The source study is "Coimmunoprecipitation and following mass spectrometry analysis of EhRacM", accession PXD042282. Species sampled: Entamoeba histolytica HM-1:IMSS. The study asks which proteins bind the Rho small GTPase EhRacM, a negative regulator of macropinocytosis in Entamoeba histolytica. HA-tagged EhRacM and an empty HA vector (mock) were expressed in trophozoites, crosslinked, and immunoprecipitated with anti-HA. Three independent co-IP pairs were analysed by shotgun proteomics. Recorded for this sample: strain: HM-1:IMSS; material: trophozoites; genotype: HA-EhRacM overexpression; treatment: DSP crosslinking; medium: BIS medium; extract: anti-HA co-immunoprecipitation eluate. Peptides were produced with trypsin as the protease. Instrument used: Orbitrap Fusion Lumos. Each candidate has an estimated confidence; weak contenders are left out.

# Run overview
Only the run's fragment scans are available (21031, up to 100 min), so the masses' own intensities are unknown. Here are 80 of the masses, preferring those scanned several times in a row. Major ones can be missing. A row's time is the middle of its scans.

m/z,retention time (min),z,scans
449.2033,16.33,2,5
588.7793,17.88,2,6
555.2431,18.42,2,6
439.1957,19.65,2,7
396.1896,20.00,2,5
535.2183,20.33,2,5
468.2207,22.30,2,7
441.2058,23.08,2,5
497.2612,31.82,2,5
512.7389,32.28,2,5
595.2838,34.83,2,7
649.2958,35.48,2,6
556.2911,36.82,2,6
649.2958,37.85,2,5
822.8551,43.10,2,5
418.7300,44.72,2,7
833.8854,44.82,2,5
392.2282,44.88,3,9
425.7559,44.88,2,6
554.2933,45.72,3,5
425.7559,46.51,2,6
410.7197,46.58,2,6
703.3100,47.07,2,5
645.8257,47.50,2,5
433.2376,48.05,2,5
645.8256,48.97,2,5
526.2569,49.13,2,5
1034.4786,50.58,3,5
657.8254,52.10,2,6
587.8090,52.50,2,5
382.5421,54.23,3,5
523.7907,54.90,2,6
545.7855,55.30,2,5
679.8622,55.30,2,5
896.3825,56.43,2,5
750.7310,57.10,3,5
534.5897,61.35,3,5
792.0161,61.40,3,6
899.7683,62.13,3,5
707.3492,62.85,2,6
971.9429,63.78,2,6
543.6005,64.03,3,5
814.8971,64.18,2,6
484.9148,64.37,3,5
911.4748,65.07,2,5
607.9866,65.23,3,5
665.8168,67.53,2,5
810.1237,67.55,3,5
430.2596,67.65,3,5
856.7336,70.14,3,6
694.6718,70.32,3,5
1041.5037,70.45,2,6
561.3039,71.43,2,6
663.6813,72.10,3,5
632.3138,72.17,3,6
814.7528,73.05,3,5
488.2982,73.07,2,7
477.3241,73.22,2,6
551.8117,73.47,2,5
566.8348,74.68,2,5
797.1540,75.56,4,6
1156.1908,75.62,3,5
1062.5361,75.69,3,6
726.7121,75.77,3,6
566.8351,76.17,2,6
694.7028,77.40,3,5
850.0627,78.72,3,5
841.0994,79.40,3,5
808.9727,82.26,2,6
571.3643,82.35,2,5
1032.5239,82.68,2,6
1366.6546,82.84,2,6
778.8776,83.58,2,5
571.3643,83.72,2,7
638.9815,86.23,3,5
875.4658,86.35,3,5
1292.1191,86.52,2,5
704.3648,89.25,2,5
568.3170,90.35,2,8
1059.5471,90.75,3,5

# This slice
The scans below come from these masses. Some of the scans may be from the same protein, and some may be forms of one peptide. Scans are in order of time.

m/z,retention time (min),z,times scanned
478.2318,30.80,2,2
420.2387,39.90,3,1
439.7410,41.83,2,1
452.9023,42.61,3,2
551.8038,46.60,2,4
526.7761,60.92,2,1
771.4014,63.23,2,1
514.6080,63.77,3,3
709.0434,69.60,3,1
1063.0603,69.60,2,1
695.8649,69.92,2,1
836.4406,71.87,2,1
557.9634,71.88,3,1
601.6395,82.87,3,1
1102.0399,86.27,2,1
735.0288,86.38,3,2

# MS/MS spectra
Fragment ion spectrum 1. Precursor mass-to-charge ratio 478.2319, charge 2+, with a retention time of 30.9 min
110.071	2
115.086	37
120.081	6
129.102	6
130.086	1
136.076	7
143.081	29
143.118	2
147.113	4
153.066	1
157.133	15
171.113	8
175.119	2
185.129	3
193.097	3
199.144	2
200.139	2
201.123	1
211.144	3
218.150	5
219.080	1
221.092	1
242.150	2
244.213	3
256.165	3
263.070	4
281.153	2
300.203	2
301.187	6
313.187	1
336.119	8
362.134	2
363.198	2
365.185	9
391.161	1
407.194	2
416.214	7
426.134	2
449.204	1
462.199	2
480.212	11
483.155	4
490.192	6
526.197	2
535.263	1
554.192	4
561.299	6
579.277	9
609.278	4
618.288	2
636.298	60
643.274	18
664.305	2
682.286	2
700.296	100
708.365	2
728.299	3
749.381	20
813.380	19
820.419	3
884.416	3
Candidate: AAIGYDM(ox)AK - confident, 99%
Fragment annotation: y6 at 700.296 | y6-64 at 636.298 | a2 at 115.086 | b2 at 143.081 | y7-64 at 749.381 | y7 at 813.380 | y5 at 643.274 | internal-AI-28 at 157.133 | y4 at 480.212 | y5-64 at 579.277 | y3 at 365.185 | internal-IG at 171.113 | internal-GYD at 336.119 | Imm-Y at 136.076 | y4-64 at 416.214 | y3-64 at 301.187 | y1-18 at 129.102 | y2 at 218.150 | internal-GYDM(ox) at 483.155 | y1 at 147.113 | internal-DM(ox) at 263.070 | b3 at 256.165 | internal-AI at 185.129 | internal-GY-28 at 193.097 | y8 at 884.416 | y8-64 at 820.419 | y7(2+) at 407.194 | y2-18 at 200.139 | internal-YDM(ox) at 426.134 | y4-18 at 462.199 | internal-AIG at 242.150 | y6-18 at 682.286 | internal-IG-28 at 143.118 | b4 at 313.187 | internal-M(ox)A at 219.080 | y2-17 at 201.123 | internal-GY at 221.092 | internal-IGYD at 449.204 | y1-17 at 130.086

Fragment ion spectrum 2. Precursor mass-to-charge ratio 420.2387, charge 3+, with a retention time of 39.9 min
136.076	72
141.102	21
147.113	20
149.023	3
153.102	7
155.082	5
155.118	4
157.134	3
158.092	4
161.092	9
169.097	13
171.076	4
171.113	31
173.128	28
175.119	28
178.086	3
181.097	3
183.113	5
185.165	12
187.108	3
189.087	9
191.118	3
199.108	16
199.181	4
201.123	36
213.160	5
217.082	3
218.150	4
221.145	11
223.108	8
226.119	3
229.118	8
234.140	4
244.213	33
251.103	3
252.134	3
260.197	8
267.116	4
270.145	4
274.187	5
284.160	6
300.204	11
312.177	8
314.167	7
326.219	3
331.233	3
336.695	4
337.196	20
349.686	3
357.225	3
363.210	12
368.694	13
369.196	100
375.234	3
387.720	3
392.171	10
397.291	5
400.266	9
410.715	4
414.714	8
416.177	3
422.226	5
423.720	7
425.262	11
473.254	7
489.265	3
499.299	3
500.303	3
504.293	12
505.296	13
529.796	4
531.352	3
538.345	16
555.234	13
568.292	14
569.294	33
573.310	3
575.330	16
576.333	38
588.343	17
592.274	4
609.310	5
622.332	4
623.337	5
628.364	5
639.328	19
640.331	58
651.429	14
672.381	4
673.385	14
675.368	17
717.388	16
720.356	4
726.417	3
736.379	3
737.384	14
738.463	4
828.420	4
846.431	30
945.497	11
Candidate: LSLVEESTPKR - confident, 99%
Fragment annotation: b2 at 201.123 | y7 at 846.431 | a2 at 173.128 | y1 at 175.119 | y5 at 588.343 | y6 at 717.388 | y8 at 945.497 | y3 at 400.266 | y7-18(2+) at 414.714 | y7(2+) at 423.720 | y8(2+) at 473.254 | b2-18 at 183.113 | y1-17 at 158.092 | y9(2+) at 529.796 | y7-18 at 828.420 | y10(2+) at 573.310
Another precursor seems to contribute: TPAFM(ox)VR, 2+, precursor 419.22. Ions: b2 at 199.108 | b3 at 270.145 | y2 at 274.187 | y4 at 568.292 | y5 at 639.328 | y6 at 736.379

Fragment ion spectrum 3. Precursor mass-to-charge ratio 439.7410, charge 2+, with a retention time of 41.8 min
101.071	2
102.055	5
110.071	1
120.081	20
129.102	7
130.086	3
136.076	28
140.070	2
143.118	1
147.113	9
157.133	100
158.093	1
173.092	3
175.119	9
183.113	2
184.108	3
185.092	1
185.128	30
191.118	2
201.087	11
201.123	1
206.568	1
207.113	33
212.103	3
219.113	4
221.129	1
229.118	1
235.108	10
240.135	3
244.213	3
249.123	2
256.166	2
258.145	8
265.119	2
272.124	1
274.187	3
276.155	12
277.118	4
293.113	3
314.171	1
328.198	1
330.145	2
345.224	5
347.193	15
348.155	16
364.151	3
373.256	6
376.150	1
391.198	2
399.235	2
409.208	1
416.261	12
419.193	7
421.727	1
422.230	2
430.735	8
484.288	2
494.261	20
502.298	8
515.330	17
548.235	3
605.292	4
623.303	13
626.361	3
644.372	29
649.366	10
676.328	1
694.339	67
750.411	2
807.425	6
Candidate: AYEVAGIR - fairly confident, 95%
Fragment annotation: a2 at 207.113 | y6 at 644.372 | Imm-Y at 136.076 | y5 at 515.330 | y4 at 416.261 | b2 at 235.108 | y1 at 175.119 | parent-18(2+) at 430.735 | y3 at 345.224 | Imm-E at 102.055 | y6-18 at 626.361 | b3 at 364.151 | y4-17 at 399.235 | y1-17 at 158.093 | y3-17 at 328.198
Another precursor seems to contribute: ALAEFAEK, 2+, precursor 439.73. Ions: y1 at 147.113 | b2 at 185.128 | b3 at 256.166 | y2 at 276.155 | y3 at 347.193 | y4 at 494.261 | y5 at 623.303 | y6 at 694.339 | y7 at 807.425

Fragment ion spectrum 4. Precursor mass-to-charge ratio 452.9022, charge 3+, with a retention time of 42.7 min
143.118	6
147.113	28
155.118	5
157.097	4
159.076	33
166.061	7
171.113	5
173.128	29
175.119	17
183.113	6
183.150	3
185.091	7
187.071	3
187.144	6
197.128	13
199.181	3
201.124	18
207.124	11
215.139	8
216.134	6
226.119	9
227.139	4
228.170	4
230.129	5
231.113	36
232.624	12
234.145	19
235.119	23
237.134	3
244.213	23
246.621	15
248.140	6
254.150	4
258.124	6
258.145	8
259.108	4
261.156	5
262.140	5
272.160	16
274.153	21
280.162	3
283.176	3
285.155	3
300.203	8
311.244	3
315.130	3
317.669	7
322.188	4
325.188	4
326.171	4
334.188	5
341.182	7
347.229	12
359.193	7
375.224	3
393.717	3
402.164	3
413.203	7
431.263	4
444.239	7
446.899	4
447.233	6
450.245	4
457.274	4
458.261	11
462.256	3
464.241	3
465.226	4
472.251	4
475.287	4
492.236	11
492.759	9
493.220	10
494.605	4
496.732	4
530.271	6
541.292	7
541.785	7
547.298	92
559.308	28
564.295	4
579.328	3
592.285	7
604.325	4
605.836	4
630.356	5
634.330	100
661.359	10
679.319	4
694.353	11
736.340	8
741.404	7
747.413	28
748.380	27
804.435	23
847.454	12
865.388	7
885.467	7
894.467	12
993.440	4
Candidate: QFPHVSGEQLSK - confident, 99%
Fragment annotation: y1 at 147.113 | y7 at 748.380 | y2 at 234.145 | b4-18(2+) at 246.621 | y8 at 847.454 | y3 at 347.229 | b4-18 at 492.236 | y4-17 at 458.261 | b4-17 at 493.220 | y9(2+) at 492.759 | b7-17 at 736.340 | b8-17 at 865.388 | b5-17 at 592.285 | a2 at 248.140 | b2-18 at 258.124 | parent-18(3+) isotope at 447.233 | y2-18 at 216.134 | internal-PHV at 334.188 | parent-18(3+) at 446.899 | b9-17 at 993.440 | b6-17 at 679.319 | b2-17 at 259.108 | b9-18(2+) at 496.732 | y5 at 604.325 | y4 at 475.287 | y4-18 at 457.274 | internal-SGEQ at 402.164 | internal-GEQ at 315.130
Another precursor seems to contribute: TGLSPQFR, 2+, precursor 453.25. Ions: b2 at 159.076 | y1 at 175.119 | b3 at 272.160 | y2 at 322.188 | b4 at 359.193 | y3 at 450.245 | y4 at 547.298 | y5 at 634.330 | y6 at 747.413 | y7 at 804.435

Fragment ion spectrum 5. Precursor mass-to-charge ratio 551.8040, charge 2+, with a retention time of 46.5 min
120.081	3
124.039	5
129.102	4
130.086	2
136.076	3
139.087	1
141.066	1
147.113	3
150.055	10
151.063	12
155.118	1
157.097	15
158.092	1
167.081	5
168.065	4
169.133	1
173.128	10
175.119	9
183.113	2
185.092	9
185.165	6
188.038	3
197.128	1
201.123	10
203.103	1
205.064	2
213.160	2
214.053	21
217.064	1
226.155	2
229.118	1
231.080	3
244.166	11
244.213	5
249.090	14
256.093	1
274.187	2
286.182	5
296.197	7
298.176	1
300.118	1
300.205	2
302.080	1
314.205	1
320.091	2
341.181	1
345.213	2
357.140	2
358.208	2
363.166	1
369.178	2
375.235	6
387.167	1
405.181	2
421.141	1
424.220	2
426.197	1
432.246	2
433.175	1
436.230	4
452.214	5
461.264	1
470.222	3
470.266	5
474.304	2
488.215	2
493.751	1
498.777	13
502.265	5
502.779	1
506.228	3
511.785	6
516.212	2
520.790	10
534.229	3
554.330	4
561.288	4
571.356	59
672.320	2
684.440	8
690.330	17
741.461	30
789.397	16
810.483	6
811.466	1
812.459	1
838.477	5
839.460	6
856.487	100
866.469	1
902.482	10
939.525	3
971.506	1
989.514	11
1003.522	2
Against scan 2, the neutral mass is about 156.10 Da lighter. Shared peaks include that scan's b2. Moved by the same mass: scan 2's y3 to 244.166 (y2 here), y5 to 432.246 (y4 here), y6 to 561.288 (y5 here), y7 to 690.330 (y6 here), y8 to 789.397 (y7 here).
Candidate: LSLVEESTPK - confident, 99%
Fragment annotation: y6 at 690.330 | y7 at 789.397 | y2 at 244.166 | y9 at 989.514 | a2 at 173.128 | b2 at 201.123 | y8 at 902.482 | b3-18 at 296.197 | y1-18 at 129.102 | y5 at 561.288 | y1 at 147.113 | y4 at 432.246 | y6-18 at 672.320 | y3 at 345.213 | b2-18 at 183.113 | y1-17 at 130.086 | y2-18 at 226.155 | b3 at 314.205 | y9-18 at 971.506

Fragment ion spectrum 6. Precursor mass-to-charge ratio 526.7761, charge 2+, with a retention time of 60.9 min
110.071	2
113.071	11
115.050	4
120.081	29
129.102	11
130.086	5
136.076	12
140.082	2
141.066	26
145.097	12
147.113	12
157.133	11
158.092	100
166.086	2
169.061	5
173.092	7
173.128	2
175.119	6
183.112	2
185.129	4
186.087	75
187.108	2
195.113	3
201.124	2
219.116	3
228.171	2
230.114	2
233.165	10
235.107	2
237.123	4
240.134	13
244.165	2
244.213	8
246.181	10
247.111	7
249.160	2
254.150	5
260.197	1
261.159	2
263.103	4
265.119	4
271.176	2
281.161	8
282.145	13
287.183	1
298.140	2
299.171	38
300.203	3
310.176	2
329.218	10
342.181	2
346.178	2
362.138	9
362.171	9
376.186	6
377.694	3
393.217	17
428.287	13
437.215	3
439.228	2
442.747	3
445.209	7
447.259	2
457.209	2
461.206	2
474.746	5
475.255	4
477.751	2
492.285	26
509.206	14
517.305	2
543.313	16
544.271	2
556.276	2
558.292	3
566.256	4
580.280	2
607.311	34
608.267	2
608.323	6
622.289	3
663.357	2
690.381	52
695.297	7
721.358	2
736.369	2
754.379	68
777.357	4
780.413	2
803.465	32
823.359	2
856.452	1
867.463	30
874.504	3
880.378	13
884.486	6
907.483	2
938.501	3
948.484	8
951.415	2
Candidate: NALFDVM(ox)VK - confident, 99%
Fragment annotation: a2 at 158.092 | b2 at 186.087 | y6 at 754.379 | y6-64 at 690.381 | b3 at 299.171 | y5 at 607.311 | y7-64 at 803.465 | y7 at 867.463 | Imm-F at 120.081 | y4 at 492.285 | y3 at 393.217 | y5-64 at 543.313 | internal-FDVM(ox) at 509.206 | y4-64 at 428.287 | b3-17 at 282.145 | y1 at 147.113 | y1-18 at 129.102 | internal-AL-28 at 157.133 | y3-64 at 329.218 | y2 at 246.181 | internal-LF-28 at 233.165 | internal-FDV at 362.171 | internal-DVM(ox) at 362.138 | b3-18 at 281.161 | internal-VM(ox) at 247.111 | y3-17 at 376.186 | y1-17 at 130.086 | b2-17 at 169.061 | internal-FD at 263.103 | y4-17 at 475.255 | internal-AL at 185.129 | y6(2+) at 377.694 | y8-64 at 874.504 | y8 at 938.501 | internal-VM(ox)-28 at 219.116 | internal-LF at 261.159 | a3 at 271.176 | internal-VM(ox)V at 346.178 | y6-18 at 736.369 | internal-DVM(ox)V at 461.206 | y2-18 at 228.171 | internal-FD-28 at 235.107

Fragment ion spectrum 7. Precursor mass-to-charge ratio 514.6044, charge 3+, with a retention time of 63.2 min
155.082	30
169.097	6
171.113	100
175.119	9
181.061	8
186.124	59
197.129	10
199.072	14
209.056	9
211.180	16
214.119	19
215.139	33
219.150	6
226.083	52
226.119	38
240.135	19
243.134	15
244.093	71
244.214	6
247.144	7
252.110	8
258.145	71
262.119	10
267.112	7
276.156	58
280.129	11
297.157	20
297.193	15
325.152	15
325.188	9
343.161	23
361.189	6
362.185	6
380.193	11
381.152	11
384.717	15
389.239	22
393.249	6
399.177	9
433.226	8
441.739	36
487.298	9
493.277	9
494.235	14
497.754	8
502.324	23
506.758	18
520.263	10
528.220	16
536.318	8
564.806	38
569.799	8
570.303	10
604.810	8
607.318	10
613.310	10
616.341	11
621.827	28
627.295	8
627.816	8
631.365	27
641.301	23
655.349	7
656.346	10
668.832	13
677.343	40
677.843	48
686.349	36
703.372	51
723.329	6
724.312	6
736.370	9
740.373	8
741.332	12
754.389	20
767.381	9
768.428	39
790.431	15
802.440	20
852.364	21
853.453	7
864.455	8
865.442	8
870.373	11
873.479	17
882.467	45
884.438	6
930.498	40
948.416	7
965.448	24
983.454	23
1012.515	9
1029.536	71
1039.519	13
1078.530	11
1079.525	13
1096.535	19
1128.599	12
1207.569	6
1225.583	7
Candidate: GLENVFNHELIEK - confident, 99%
Fragment annotation: b2 at 171.113 | y8 at 1029.536 | y2-18 at 258.145 | y2 at 276.156 | y11-18(2+) isotope at 677.843 | y7 at 882.467 | y11-18(2+) at 677.343 | y6 at 768.428 | y9(2+) at 564.806 | y7(2+) at 441.739 | y11(2+) at 686.349 | y10(2+) at 621.827 | y5 at 631.365 | internal-ENV at 343.161 | y4 at 502.324 | y3 at 389.239 | y8-17(2+) at 506.758 | internal-FNHE at 528.220 | internal-ENV-18 at 325.152 | y6(2+) at 384.717 | internal-NHEL at 494.235 | y9 at 1128.599 | internal-HEL at 380.193 | internal-NHE at 381.152 | y10-17(2+) at 613.310 | internal-HELI at 493.277 | internal-FNH at 399.177 | y8-17 at 1012.515 | y7-17 at 865.442 | y7-17(2+) at 433.226 | y7-18 at 864.455 | internal-HEL-18 at 362.185 | internal-NVF at 361.189

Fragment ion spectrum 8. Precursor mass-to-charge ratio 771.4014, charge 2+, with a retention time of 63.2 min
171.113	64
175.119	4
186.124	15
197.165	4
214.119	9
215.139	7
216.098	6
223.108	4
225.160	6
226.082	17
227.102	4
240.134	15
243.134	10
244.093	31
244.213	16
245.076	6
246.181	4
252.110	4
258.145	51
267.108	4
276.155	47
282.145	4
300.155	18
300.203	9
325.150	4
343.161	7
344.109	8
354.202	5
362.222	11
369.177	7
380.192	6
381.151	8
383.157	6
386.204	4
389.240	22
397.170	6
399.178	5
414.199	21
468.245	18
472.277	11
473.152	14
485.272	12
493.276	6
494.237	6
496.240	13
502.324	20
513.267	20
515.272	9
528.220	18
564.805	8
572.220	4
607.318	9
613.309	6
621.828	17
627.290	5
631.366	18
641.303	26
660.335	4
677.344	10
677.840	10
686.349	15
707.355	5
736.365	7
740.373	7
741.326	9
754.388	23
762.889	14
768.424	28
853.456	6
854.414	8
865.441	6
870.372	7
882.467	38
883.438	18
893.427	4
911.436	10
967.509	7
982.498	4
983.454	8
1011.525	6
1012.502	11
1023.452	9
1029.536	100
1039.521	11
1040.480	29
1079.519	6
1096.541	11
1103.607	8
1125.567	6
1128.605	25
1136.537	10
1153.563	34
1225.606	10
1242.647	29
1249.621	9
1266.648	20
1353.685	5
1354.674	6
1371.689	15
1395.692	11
The same neutral mass as scan 7, at another charge and at about the same time. Shared peaks include scan 7's y5, y6, y7, y8, y9, y9(2+), y10(2+) and y11(2+).
Candidate: GLENVFNHELIEK - confident, 99%
Fragment annotation: y8 at 1029.536 | b2 at 171.113 | y2-18 at 258.145 | y2 at 276.155 | y7 at 882.467 | b10 at 1153.563 | internal-EN at 244.093 | y10 at 1242.647 | b9 at 1040.480 | y6 at 768.424 | y9 at 1128.605 | y3 at 389.240 | b4 at 414.199 | b5 at 513.267 | b11 at 1266.648 | y4 at 502.324 | a8 at 883.438 | y5 at 631.366 | b3 at 300.155 | internal-FNHE at 528.220 | internal-EN-18 at 226.082 | y10(2+) at 621.828 | y11(2+) at 686.349 | internal-NV-28 at 186.124 | y11 at 1371.689 | parent-17(2+) at 762.889 | b5-17 at 496.240 | a5 at 485.272 | y8-17 at 1012.502 | b12 at 1395.692 | internal-LE at 243.134 | b10-17 at 1136.537 | y11-17(2+) at 677.840 | y11-18(2+) at 677.344 | b8 at 911.436 | internal-NV at 214.119 | b11-17 at 1249.621 | b9-17 at 1023.452 | y8(2+) at 515.272 | internal-NHE at 381.151 | y9(2+) at 564.805 | internal-ENV at 343.161 | internal-LE-28 at 215.139 | y11-17 at 1354.674 | y8-18 at 1011.525 | internal-NHEL at 494.237 | internal-EN-28 at 216.098 | a10 at 1125.567 | y7-17 at 865.441 | internal-HELI at 493.276 | y10-17(2+) at 613.309 | b4-17 at 397.170 | internal-HEL at 380.192 | internal-FNH at 399.178 | y11-18 at 1353.685 | a4 at 386.204 | internal-NH at 252.110 | internal-HE at 267.108 | internal-ENV-18 at 325.150 | b6 at 660.335 | b3-18 at 282.145 | b8-18 at 893.427

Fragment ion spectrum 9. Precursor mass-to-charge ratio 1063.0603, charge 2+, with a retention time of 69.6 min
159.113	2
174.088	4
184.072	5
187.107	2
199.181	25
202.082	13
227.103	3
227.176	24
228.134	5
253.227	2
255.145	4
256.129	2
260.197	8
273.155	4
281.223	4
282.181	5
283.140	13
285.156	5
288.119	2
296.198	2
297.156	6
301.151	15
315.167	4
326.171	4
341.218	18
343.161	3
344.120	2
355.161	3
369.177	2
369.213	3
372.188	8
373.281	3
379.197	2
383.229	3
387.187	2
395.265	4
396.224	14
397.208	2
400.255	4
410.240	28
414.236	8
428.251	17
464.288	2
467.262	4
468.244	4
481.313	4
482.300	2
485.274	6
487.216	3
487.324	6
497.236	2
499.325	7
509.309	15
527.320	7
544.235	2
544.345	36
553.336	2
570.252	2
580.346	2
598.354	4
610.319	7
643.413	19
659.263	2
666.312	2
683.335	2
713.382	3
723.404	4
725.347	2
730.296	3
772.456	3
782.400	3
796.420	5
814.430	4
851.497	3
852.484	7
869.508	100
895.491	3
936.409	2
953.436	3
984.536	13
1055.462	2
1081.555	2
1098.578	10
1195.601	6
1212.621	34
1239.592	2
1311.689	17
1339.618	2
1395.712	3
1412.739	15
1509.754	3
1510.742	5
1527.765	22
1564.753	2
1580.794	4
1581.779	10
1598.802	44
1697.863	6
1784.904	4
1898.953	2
Candidate: LINSVADTVNNDPEVGNLLK - confident, 99%
Fragment annotation: y8 at 869.508 | y15 at 1598.802 | y5 at 544.345 | y11 at 1212.621 | b4-18 at 410.240 | a2 at 199.181 | b2 at 227.176 | y14 at 1527.765 | y6 at 643.413 | b3 at 341.218 | y12 at 1311.689 | b4 at 428.251 | internal-NSV at 301.151 | b5-18 at 509.309 | y13 at 1412.739 | internal-NSV-18 at 283.140 | y9 at 984.536 | internal-NS at 202.082 | y10 at 1098.578 | b15 at 1581.779 | internal-NSVA at 372.188 | y2 at 260.197 | internal-INSV at 414.236 | internal-PEVGNL at 610.319 | b5 at 527.320 | a5 at 499.325 | y8-17 at 852.484 | y4 at 487.324 | y11-17 at 1195.601 | internal-INS-18 at 297.156 | y16 at 1697.863 | y14-17 at 1510.742 | internal-NS-18 at 184.072 | internal-IN at 228.134 | b8-18 at 796.420 | internal-GNL at 285.156 | y15-18 at 1580.794 | internal-NS-28 at 174.088 | a4 at 400.255 | y17 at 1784.904 | b8 at 814.430 | internal-INS at 315.167 | internal-PEV at 326.171 | b6 at 598.354 | b7 at 713.382 | y8-18 at 851.497 | y13-17 at 1395.712 | b9-18 at 895.491 | y7 at 772.456 | y3 at 373.281 | internal-PE at 227.103 | y14-18 at 1509.754 | internal-ADT at 288.119 | internal-PEVGN at 497.236 | b6-18 at 580.346 | internal-SV-28 at 159.113 | internal-VADT at 387.187 | b15-17 at 1564.753 | b12-17 at 1239.592 | y18 at 1898.953 | internal-SV at 187.107 | internal-NND at 344.120 | y10-17 at 1081.555

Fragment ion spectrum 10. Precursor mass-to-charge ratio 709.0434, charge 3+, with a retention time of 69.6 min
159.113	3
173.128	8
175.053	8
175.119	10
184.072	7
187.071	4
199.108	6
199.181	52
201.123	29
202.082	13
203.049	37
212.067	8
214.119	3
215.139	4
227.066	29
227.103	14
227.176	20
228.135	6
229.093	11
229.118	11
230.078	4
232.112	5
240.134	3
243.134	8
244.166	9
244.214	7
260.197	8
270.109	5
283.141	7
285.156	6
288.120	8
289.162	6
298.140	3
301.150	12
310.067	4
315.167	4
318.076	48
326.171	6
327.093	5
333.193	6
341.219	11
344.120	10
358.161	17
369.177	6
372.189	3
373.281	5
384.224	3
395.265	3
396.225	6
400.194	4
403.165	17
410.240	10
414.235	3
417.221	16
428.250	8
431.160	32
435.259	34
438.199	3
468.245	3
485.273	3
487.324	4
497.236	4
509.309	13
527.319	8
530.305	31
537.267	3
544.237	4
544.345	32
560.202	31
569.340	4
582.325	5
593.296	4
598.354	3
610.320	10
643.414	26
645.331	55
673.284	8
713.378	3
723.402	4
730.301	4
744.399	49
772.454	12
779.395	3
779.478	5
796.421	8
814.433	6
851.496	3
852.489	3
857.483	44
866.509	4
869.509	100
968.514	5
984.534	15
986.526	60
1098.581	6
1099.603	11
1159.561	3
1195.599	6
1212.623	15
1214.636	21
The same neutral mass as scan 9, in a different charge state and at about the same time. Recurring here: that scan's y4, y5, y6, y7, y8, y9, y10 and y11.
Candidate: LINSVADTVNNDPEVGNLLK - confident, 99%
Fragment annotation: y8 at 869.509 | a2 at 199.181 | y8(2+) at 435.259 | y5 at 544.345 | y6 at 643.414 | b2 at 227.176 | y9 at 984.534 | y11 at 1212.623 | b5-18 at 509.309 | y7 at 772.454 | internal-NSV at 301.150 | b3 at 341.219 | internal-NND at 344.120 | b4-18 at 410.240 | internal-PEVGNL at 610.320 | y4(2+) at 244.166 | b5 at 527.319 | b4 at 428.250 | b8-18 at 796.421 | y2 at 260.197 | internal-ADT at 288.120 | internal-NSV-18 at 283.141 | y11-17 at 1195.599 | internal-GNL at 285.156 | b8 at 814.433 | internal-PEV at 326.171 | y10 at 1098.581 | internal-ADT-18 at 270.109 | y3 at 373.281 | y4 at 487.324 | internal-PEVGN at 497.236 | internal-INS at 315.167 | internal-VGNL at 384.224 | b6 at 598.354 | internal-NSVA at 372.189 | y8-18 at 851.496 | b7 at 713.378 | y8-17 at 852.489 | internal-INSV at 414.235

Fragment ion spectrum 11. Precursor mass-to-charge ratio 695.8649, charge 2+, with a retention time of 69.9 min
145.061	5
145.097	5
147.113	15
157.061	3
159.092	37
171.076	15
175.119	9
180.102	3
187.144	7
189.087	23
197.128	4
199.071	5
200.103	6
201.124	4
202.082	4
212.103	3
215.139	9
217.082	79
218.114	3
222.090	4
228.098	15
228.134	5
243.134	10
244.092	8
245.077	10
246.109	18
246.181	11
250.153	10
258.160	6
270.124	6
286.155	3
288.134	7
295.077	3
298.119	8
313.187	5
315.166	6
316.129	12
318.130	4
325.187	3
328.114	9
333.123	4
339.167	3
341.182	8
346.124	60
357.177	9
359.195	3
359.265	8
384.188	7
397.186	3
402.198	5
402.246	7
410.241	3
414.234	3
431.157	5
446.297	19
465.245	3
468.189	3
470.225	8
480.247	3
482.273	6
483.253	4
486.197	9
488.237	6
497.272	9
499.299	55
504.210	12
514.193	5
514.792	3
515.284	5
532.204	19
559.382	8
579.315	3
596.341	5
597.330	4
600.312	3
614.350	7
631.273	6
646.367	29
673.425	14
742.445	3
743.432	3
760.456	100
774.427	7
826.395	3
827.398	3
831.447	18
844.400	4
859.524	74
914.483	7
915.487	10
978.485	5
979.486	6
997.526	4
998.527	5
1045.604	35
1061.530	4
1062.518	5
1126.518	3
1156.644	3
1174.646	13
Candidate: TDEWVSNLSLVK - confident, 99%
Fragment annotation: y7 at 760.456 | b2 at 217.082 | y8 at 859.524 | b3 at 346.124 | Imm-W at 159.092 | y9 at 1045.604 | a2 at 189.087 | b4 at 532.204 | y4 at 446.297 | y1 at 147.113 | y6 at 673.425 | y10 at 1174.646 | a4 at 504.210 | internal-EW at 316.129 | y2 at 246.181 | internal-DE at 245.077 | b3-18 at 328.114 | y5 at 559.382 | internal-EW-18 at 298.119 | y3 at 359.265 | internal-EW-28 at 288.134 | b5 at 631.273 | internal-WV-28 at 258.160 | internal-SNL at 315.166 | internal-NL at 228.134 | internal-DEW at 431.157 | b4-18 at 514.193 | b2-18 at 199.071 | internal-SNLS at 402.198 | internal-SN at 202.082 | a3 at 318.130 | internal-LS at 201.124 | y10-18 at 1156.644 | y9-17(2+) at 514.792 | y7-17 at 743.432 | y10-17(2+) at 579.315 | internal-WV at 286.155 | y7-18 at 742.445 | internal-VSNL at 414.234
Another precursor seems to contribute: SGTLEINELM(ox)M(ox)GQFPGGIR, 3+, precursor 694.67. Ions: b2 at 145.061 | y1 at 175.119 | b3 at 246.109 | b4 at 359.195 | y4 at 402.246 | b5 at 488.237 | y5 at 499.299 | y6 at 646.367 | y7 at 774.427 | y8 at 831.447 | b8 at 844.400 | y9 at 978.485

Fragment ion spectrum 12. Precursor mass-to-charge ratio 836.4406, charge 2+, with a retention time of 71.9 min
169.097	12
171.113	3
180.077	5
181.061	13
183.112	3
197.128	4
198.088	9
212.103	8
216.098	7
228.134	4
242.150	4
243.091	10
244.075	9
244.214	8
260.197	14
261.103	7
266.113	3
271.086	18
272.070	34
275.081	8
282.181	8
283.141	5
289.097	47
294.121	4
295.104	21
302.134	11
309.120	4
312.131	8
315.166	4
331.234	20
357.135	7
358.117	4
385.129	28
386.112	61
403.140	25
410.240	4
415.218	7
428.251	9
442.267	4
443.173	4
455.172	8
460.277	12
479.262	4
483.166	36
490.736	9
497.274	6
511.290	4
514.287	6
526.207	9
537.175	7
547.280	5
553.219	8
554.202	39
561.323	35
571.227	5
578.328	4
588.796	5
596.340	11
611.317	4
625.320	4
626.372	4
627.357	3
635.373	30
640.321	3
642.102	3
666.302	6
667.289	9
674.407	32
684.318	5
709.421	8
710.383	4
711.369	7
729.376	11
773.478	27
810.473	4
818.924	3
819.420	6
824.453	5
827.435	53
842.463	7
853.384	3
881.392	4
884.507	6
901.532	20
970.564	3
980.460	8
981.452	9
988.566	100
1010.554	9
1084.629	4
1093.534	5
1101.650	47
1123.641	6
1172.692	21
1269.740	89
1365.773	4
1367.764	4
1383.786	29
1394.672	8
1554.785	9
Candidate: QC(cam)NPALSQVITEAIK - confident, 99%
Fragment annotation: y9 at 988.566 | y12 at 1269.740 | b3-17 at 386.112 | parent-18(2+) at 827.435 | y10 at 1101.650 | b2 at 289.097 | b5-17 at 554.202 | b4-17 at 483.166 | y5 at 561.323 | b2-17 at 272.070 | y6 at 674.407 | y12(2+) at 635.373 | y13 at 1383.786 | b3-18 at 385.129 | y7 at 773.478 | b3 at 403.140 | y11 at 1172.692 | y8 at 901.532 | y3 at 331.234 | b2-18 at 271.086 | y2 at 260.197 | y4 at 460.277 | internal-PA at 169.097 | internal-TEA at 302.134 | internal-PALSQV at 596.340 | b6-17 at 667.289 | internal-LSQV at 428.251 | internal-SQ-18 at 198.088 | b9-17 at 981.452 | b13-18 at 1394.672 | internal-PAL at 282.181 | internal-NP at 212.103 | internal-C(cam)N at 275.081 | b5-18 at 553.219 | b9-18 at 980.460 | a2 at 261.103 | internal-ITEA at 415.218 | internal-SQ at 216.098 | internal-PALSQ at 497.274 | y8-17 at 884.507 | b6-18 at 666.302 | b5 at 571.227 | internal-NPA at 283.141 | b6 at 684.318 | internal-SQV at 315.166 | b8-18 at 881.392 | internal-QV at 228.134 | y12-18(2+) at 626.372 | y10-17 at 1084.629 | y13-18 at 1365.773 | internal-C(cam)NPA at 443.173 | y4-18 at 442.267 | y9-18 at 970.564

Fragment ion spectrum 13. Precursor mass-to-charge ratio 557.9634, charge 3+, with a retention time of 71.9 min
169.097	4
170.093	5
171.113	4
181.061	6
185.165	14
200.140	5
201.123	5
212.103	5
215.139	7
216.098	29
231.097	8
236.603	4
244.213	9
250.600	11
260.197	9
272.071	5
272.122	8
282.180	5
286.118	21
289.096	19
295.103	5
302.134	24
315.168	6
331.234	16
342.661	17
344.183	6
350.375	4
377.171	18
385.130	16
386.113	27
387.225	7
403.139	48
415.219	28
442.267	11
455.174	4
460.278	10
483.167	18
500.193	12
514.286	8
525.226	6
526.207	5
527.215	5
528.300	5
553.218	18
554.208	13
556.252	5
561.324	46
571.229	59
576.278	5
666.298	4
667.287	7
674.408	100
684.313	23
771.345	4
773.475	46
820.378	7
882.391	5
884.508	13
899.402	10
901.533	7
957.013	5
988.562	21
The same neutral mass as scan 12, at another charge and at about the same time. Recurring here: that scan's y2, y3, y4, y5, y6, y7, y8 and y9.
Candidate: QC(cam)NPALSQVITEAIK - confident, 99%
Fragment annotation: y6 at 674.408 | b5 at 571.229 | b3 at 403.139 | y7 at 773.475 | y5 at 561.324 | internal-SQ at 216.098 | internal-ITEA at 415.219 | b3-17 at 386.113 | internal-TEA at 302.134 | b6 at 684.313 | y9 at 988.562 | b2 at 289.096 | b4-17 at 483.167 | b5-18 at 553.218 | y3 at 331.234 | b3-18 at 385.130 | y8-17 at 884.508 | b5-17 at 554.208 | b4 at 500.193 | y4-18 at 442.267 | b8 at 899.402 | y4 at 460.278 | y2 at 260.197 | internal-TE at 231.097 | internal-IT at 215.139 | y8 at 901.533 | b6-17 at 667.287 | internal-SQV at 315.168 | internal-ITE at 344.183 | b2-17 at 272.071 | internal-LS at 201.123 | internal-PAL at 282.180 | internal-NP at 212.103 | b7 at 771.345 | internal-PA at 169.097 | b6-18 at 666.298

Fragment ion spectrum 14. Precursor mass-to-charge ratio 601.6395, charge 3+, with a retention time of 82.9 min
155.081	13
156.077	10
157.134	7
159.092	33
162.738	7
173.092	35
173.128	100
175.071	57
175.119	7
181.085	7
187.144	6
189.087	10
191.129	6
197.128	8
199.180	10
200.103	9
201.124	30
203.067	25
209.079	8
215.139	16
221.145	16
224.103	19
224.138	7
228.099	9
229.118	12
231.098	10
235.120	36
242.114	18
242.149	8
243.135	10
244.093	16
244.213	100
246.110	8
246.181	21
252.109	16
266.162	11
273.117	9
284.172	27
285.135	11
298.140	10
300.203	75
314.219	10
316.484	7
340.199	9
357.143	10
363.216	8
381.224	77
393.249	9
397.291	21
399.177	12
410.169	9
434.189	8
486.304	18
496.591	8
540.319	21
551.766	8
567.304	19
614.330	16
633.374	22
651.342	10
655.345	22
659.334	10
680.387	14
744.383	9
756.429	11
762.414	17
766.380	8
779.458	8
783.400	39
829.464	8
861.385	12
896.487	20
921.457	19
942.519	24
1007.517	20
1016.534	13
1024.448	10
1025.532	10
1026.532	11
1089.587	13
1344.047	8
Candidate: DSLFNHFYVLWPHK - confident, 99%
Fragment annotation: y3 at 381.224 | a2 at 175.071 | Imm-W at 159.092 | y2 at 284.172 | b2 at 203.067 | y7 at 942.519 | y4 at 567.304 | y5 at 680.387 | y8 at 1089.587 | b7 at 861.385 | internal-FNH at 399.177 | y2-18 at 266.162 | b8 at 1024.448 | b3-18 at 298.140 | y11(2+) at 744.383 | y6 at 779.458 | y11(3+) at 496.591 | y3-18 at 363.216

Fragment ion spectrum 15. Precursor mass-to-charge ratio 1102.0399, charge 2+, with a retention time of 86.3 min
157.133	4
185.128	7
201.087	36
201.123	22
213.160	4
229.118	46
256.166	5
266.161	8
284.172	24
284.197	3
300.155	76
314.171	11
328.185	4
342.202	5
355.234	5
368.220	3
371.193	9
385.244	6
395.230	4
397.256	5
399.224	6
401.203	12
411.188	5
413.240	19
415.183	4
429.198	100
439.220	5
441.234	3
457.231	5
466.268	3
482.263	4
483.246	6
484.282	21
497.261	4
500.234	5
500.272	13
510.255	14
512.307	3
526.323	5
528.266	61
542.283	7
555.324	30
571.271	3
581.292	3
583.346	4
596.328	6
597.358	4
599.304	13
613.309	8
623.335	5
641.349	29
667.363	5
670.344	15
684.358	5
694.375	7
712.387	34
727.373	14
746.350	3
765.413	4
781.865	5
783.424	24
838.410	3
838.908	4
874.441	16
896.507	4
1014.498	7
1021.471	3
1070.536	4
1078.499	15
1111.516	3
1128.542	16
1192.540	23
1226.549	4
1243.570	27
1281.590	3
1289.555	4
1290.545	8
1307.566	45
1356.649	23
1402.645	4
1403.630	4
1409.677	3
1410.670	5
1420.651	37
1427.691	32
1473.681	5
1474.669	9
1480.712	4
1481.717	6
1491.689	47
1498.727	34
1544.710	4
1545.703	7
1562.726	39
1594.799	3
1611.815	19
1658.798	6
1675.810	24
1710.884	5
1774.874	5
Candidate: DLAEVLAAIDNGM(ox)FGDASIHK - confident, 99%
Fragment annotation: b4 at 429.198 | b3 at 300.155 | b5 at 528.266 | y14 at 1491.689 | b2 at 229.118 | y12 at 1307.566 | y15 at 1562.726 | y13 at 1420.651 | internal-AE at 201.087 | y15-64 at 1498.727 | b7 at 712.387 | y14-64 at 1427.691 | y5 at 555.324 | b6 at 641.349 | y12-64 at 1243.570 | y2 at 284.172 | b8 at 783.424 | y16 at 1675.810 | y13-64 at 1356.649 | y11 at 1192.540 | a2 at 201.123 | y16-64 at 1611.815 | internal-LAEV at 413.240 | y8 at 874.441 | y11-64 at 1128.542 | y6 at 670.344 | y10 at 1078.499 | y7 at 727.373 | b5-18 at 510.255 | a5 at 500.272 | a4 at 401.203 | internal-LAE at 314.171 | y14-17 at 1474.669 | internal-AAID at 371.193 | y2-18 at 266.161 | y12-17 at 1290.545 | y10-64 at 1014.498 | y15-17 at 1545.703 | b7-18 at 694.375 | internal-LA at 185.128 | internal-EVL at 342.202 | y3 at 397.256 | y14-18 at 1473.681 | b6-18 at 623.335 | y15(2+) at 781.865 | b4-18 at 411.188 | y17 at 1774.874 | internal-VLAA at 355.234 | y17-64 at 1710.884 | internal-LAA at 256.166 | y12-18 at 1289.555 | b9 at 896.507 | y15-18 at 1544.710 | y16(2+) isotope at 838.908 | internal-VL at 213.160 | y13-18 at 1402.645 | b8-18 at 765.413 | y13-17 at 1403.630 | internal-LA-28 at 157.133 | y16(2+) at 838.410 | internal-VLA at 284.197 | y14(2+) at 746.350 | y9 at 1021.471

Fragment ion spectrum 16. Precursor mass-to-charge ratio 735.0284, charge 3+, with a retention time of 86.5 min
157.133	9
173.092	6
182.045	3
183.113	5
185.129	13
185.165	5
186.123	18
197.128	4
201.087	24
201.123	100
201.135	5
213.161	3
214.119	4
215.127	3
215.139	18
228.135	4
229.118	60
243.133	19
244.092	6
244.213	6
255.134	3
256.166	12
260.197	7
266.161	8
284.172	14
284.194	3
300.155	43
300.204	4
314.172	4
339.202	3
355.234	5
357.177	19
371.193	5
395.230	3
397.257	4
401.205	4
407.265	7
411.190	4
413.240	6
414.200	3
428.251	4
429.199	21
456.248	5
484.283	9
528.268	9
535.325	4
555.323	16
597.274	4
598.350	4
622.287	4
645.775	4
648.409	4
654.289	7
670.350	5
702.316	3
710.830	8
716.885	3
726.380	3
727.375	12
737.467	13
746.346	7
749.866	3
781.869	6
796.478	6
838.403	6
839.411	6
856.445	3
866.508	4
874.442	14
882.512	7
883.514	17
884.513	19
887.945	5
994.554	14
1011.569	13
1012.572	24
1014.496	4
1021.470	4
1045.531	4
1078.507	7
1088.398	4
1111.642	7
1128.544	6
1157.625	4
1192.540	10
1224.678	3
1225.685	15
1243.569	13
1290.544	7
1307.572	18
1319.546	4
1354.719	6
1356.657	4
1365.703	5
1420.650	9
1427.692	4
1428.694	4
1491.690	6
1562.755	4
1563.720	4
Same neutral mass as scan 15, in a different charge state and at about the same time. Shared peaks include that scan's y10, y11, y12, y13, y14, y14(2+), y15(2+) and y16(2+).
Candidate: DLAEVLAAIDNGM(ox)FGDASIHK - confident, 99%
Fragment annotation: a2 at 201.123 | b2 at 229.118 | b3 at 300.155 | internal-AE at 201.087 | b4 at 429.199 | y12 at 1307.572 | y5 at 555.323 | y8 at 874.442 | y2 at 284.172 | y12-64 at 1243.569 | internal-LA at 185.129 | internal-LAA at 256.166 | y7 at 727.375 | y11 at 1192.540 | y4 at 484.283 | internal-LA-28 at 157.133 | b5 at 528.268 | y13 at 1420.650 | y13(2+) at 710.830 | y2-18 at 266.161 | y14(2+) at 746.346 | y12(2+) at 654.289 | y10 at 1078.507 | y12-17 at 1290.544 | internal-LAEV at 413.240 | internal-GDA at 244.092 | y14 at 1491.690 | y15(2+) at 781.869 | internal-AE-28 at 173.092 | y16(2+) at 838.403 | y11-64 at 1128.544 | internal-VLAA at 355.234 | internal-VL-28 at 185.165 | y6 at 670.350 | internal-AAID at 371.193 | y17(2+) at 887.945 | y13-64 at 1356.657 | a4 at 401.205 | y12-64(2+) at 622.287 | y9 at 1021.470 | y3 at 397.257 | y10-64 at 1014.496 | y14-64 isotope at 1428.694 | internal-LAE at 314.172 | b4-18 at 411.190 | y12-17(2+) at 645.775 | y14-64 at 1427.692 | internal-VL at 213.161 | internal-AIDN at 414.200 | y13-17(2+) at 702.316 | y15-64(2+) at 749.866 | internal-VLA at 284.194

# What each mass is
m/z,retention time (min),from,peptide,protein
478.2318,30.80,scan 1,AAIGYDM(ox)AK,"Alpha-1,4 glucan phosphorylase (C4M3I0)"
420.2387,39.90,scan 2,LSLVEESTPKR,"Alpha-1,4 glucan phosphorylase (C4M3I0)"
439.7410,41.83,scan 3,AYEVAGIR,"Alpha-1,4 glucan phosphorylase (C4M3I0)"
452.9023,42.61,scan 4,QFPHVSGEQLSK,"Alpha-1,4 glucan phosphorylase (C4M3I0)"
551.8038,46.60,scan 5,LSLVEESTPK,"Alpha-1,4 glucan phosphorylase (C4M3I0)"
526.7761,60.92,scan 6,NALFDVM(ox)VK,"Alpha-1,4 glucan phosphorylase (C4M3I0)"
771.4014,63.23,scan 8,GLENVFNHELIEK,"Alpha-1,4 glucan phosphorylase (C4M3I0)"
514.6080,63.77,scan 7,GLENVFNHELIEK,"Alpha-1,4 glucan phosphorylase (C4M3I0)"
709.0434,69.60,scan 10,LINSVADTVNNDPEVGNLLK,"Alpha-1,4 glucan phosphorylase (C4M3I0)"
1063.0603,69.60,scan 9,LINSVADTVNNDPEVGNLLK,"Alpha-1,4 glucan phosphorylase (C4M3I0)"
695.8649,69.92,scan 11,TDEWVSNLSLVK,"Alpha-1,4 glucan phosphorylase (C4M3I0)"
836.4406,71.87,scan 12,QC(cam)NPALSQVITEAIK,"Alpha-1,4 glucan phosphorylase (C4M3I0)"
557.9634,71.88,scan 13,QC(cam)NPALSQVITEAIK,"Alpha-1,4 glucan phosphorylase (C4M3I0)"
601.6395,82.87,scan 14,DSLFNHFYVLWPHK,"Alpha-1,4 glucan phosphorylase (C4M3I0)"
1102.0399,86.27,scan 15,DLAEVLAAIDNGM(ox)FGDASIHK,"Alpha-1,4 glucan phosphorylase (C4M3I0)"
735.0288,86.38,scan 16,DLAEVLAAIDNGM(ox)FGDASIHK,"Alpha-1,4 glucan phosphorylase (C4M3I0)"

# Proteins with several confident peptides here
- Scans 1, 2, 3, 4, 5, 6, 7, 8, 9, 10, 11, 12, 13, 14, 15 and 16: 12 peptides of Alpha-1,4 glucan phosphorylase (EHI_138380, C4M3I0). These scans cover residues 442-464, 491-504, 520-559, 588-596, 640-648, 653-672, 746-753 and 762-782 of its 867 residues.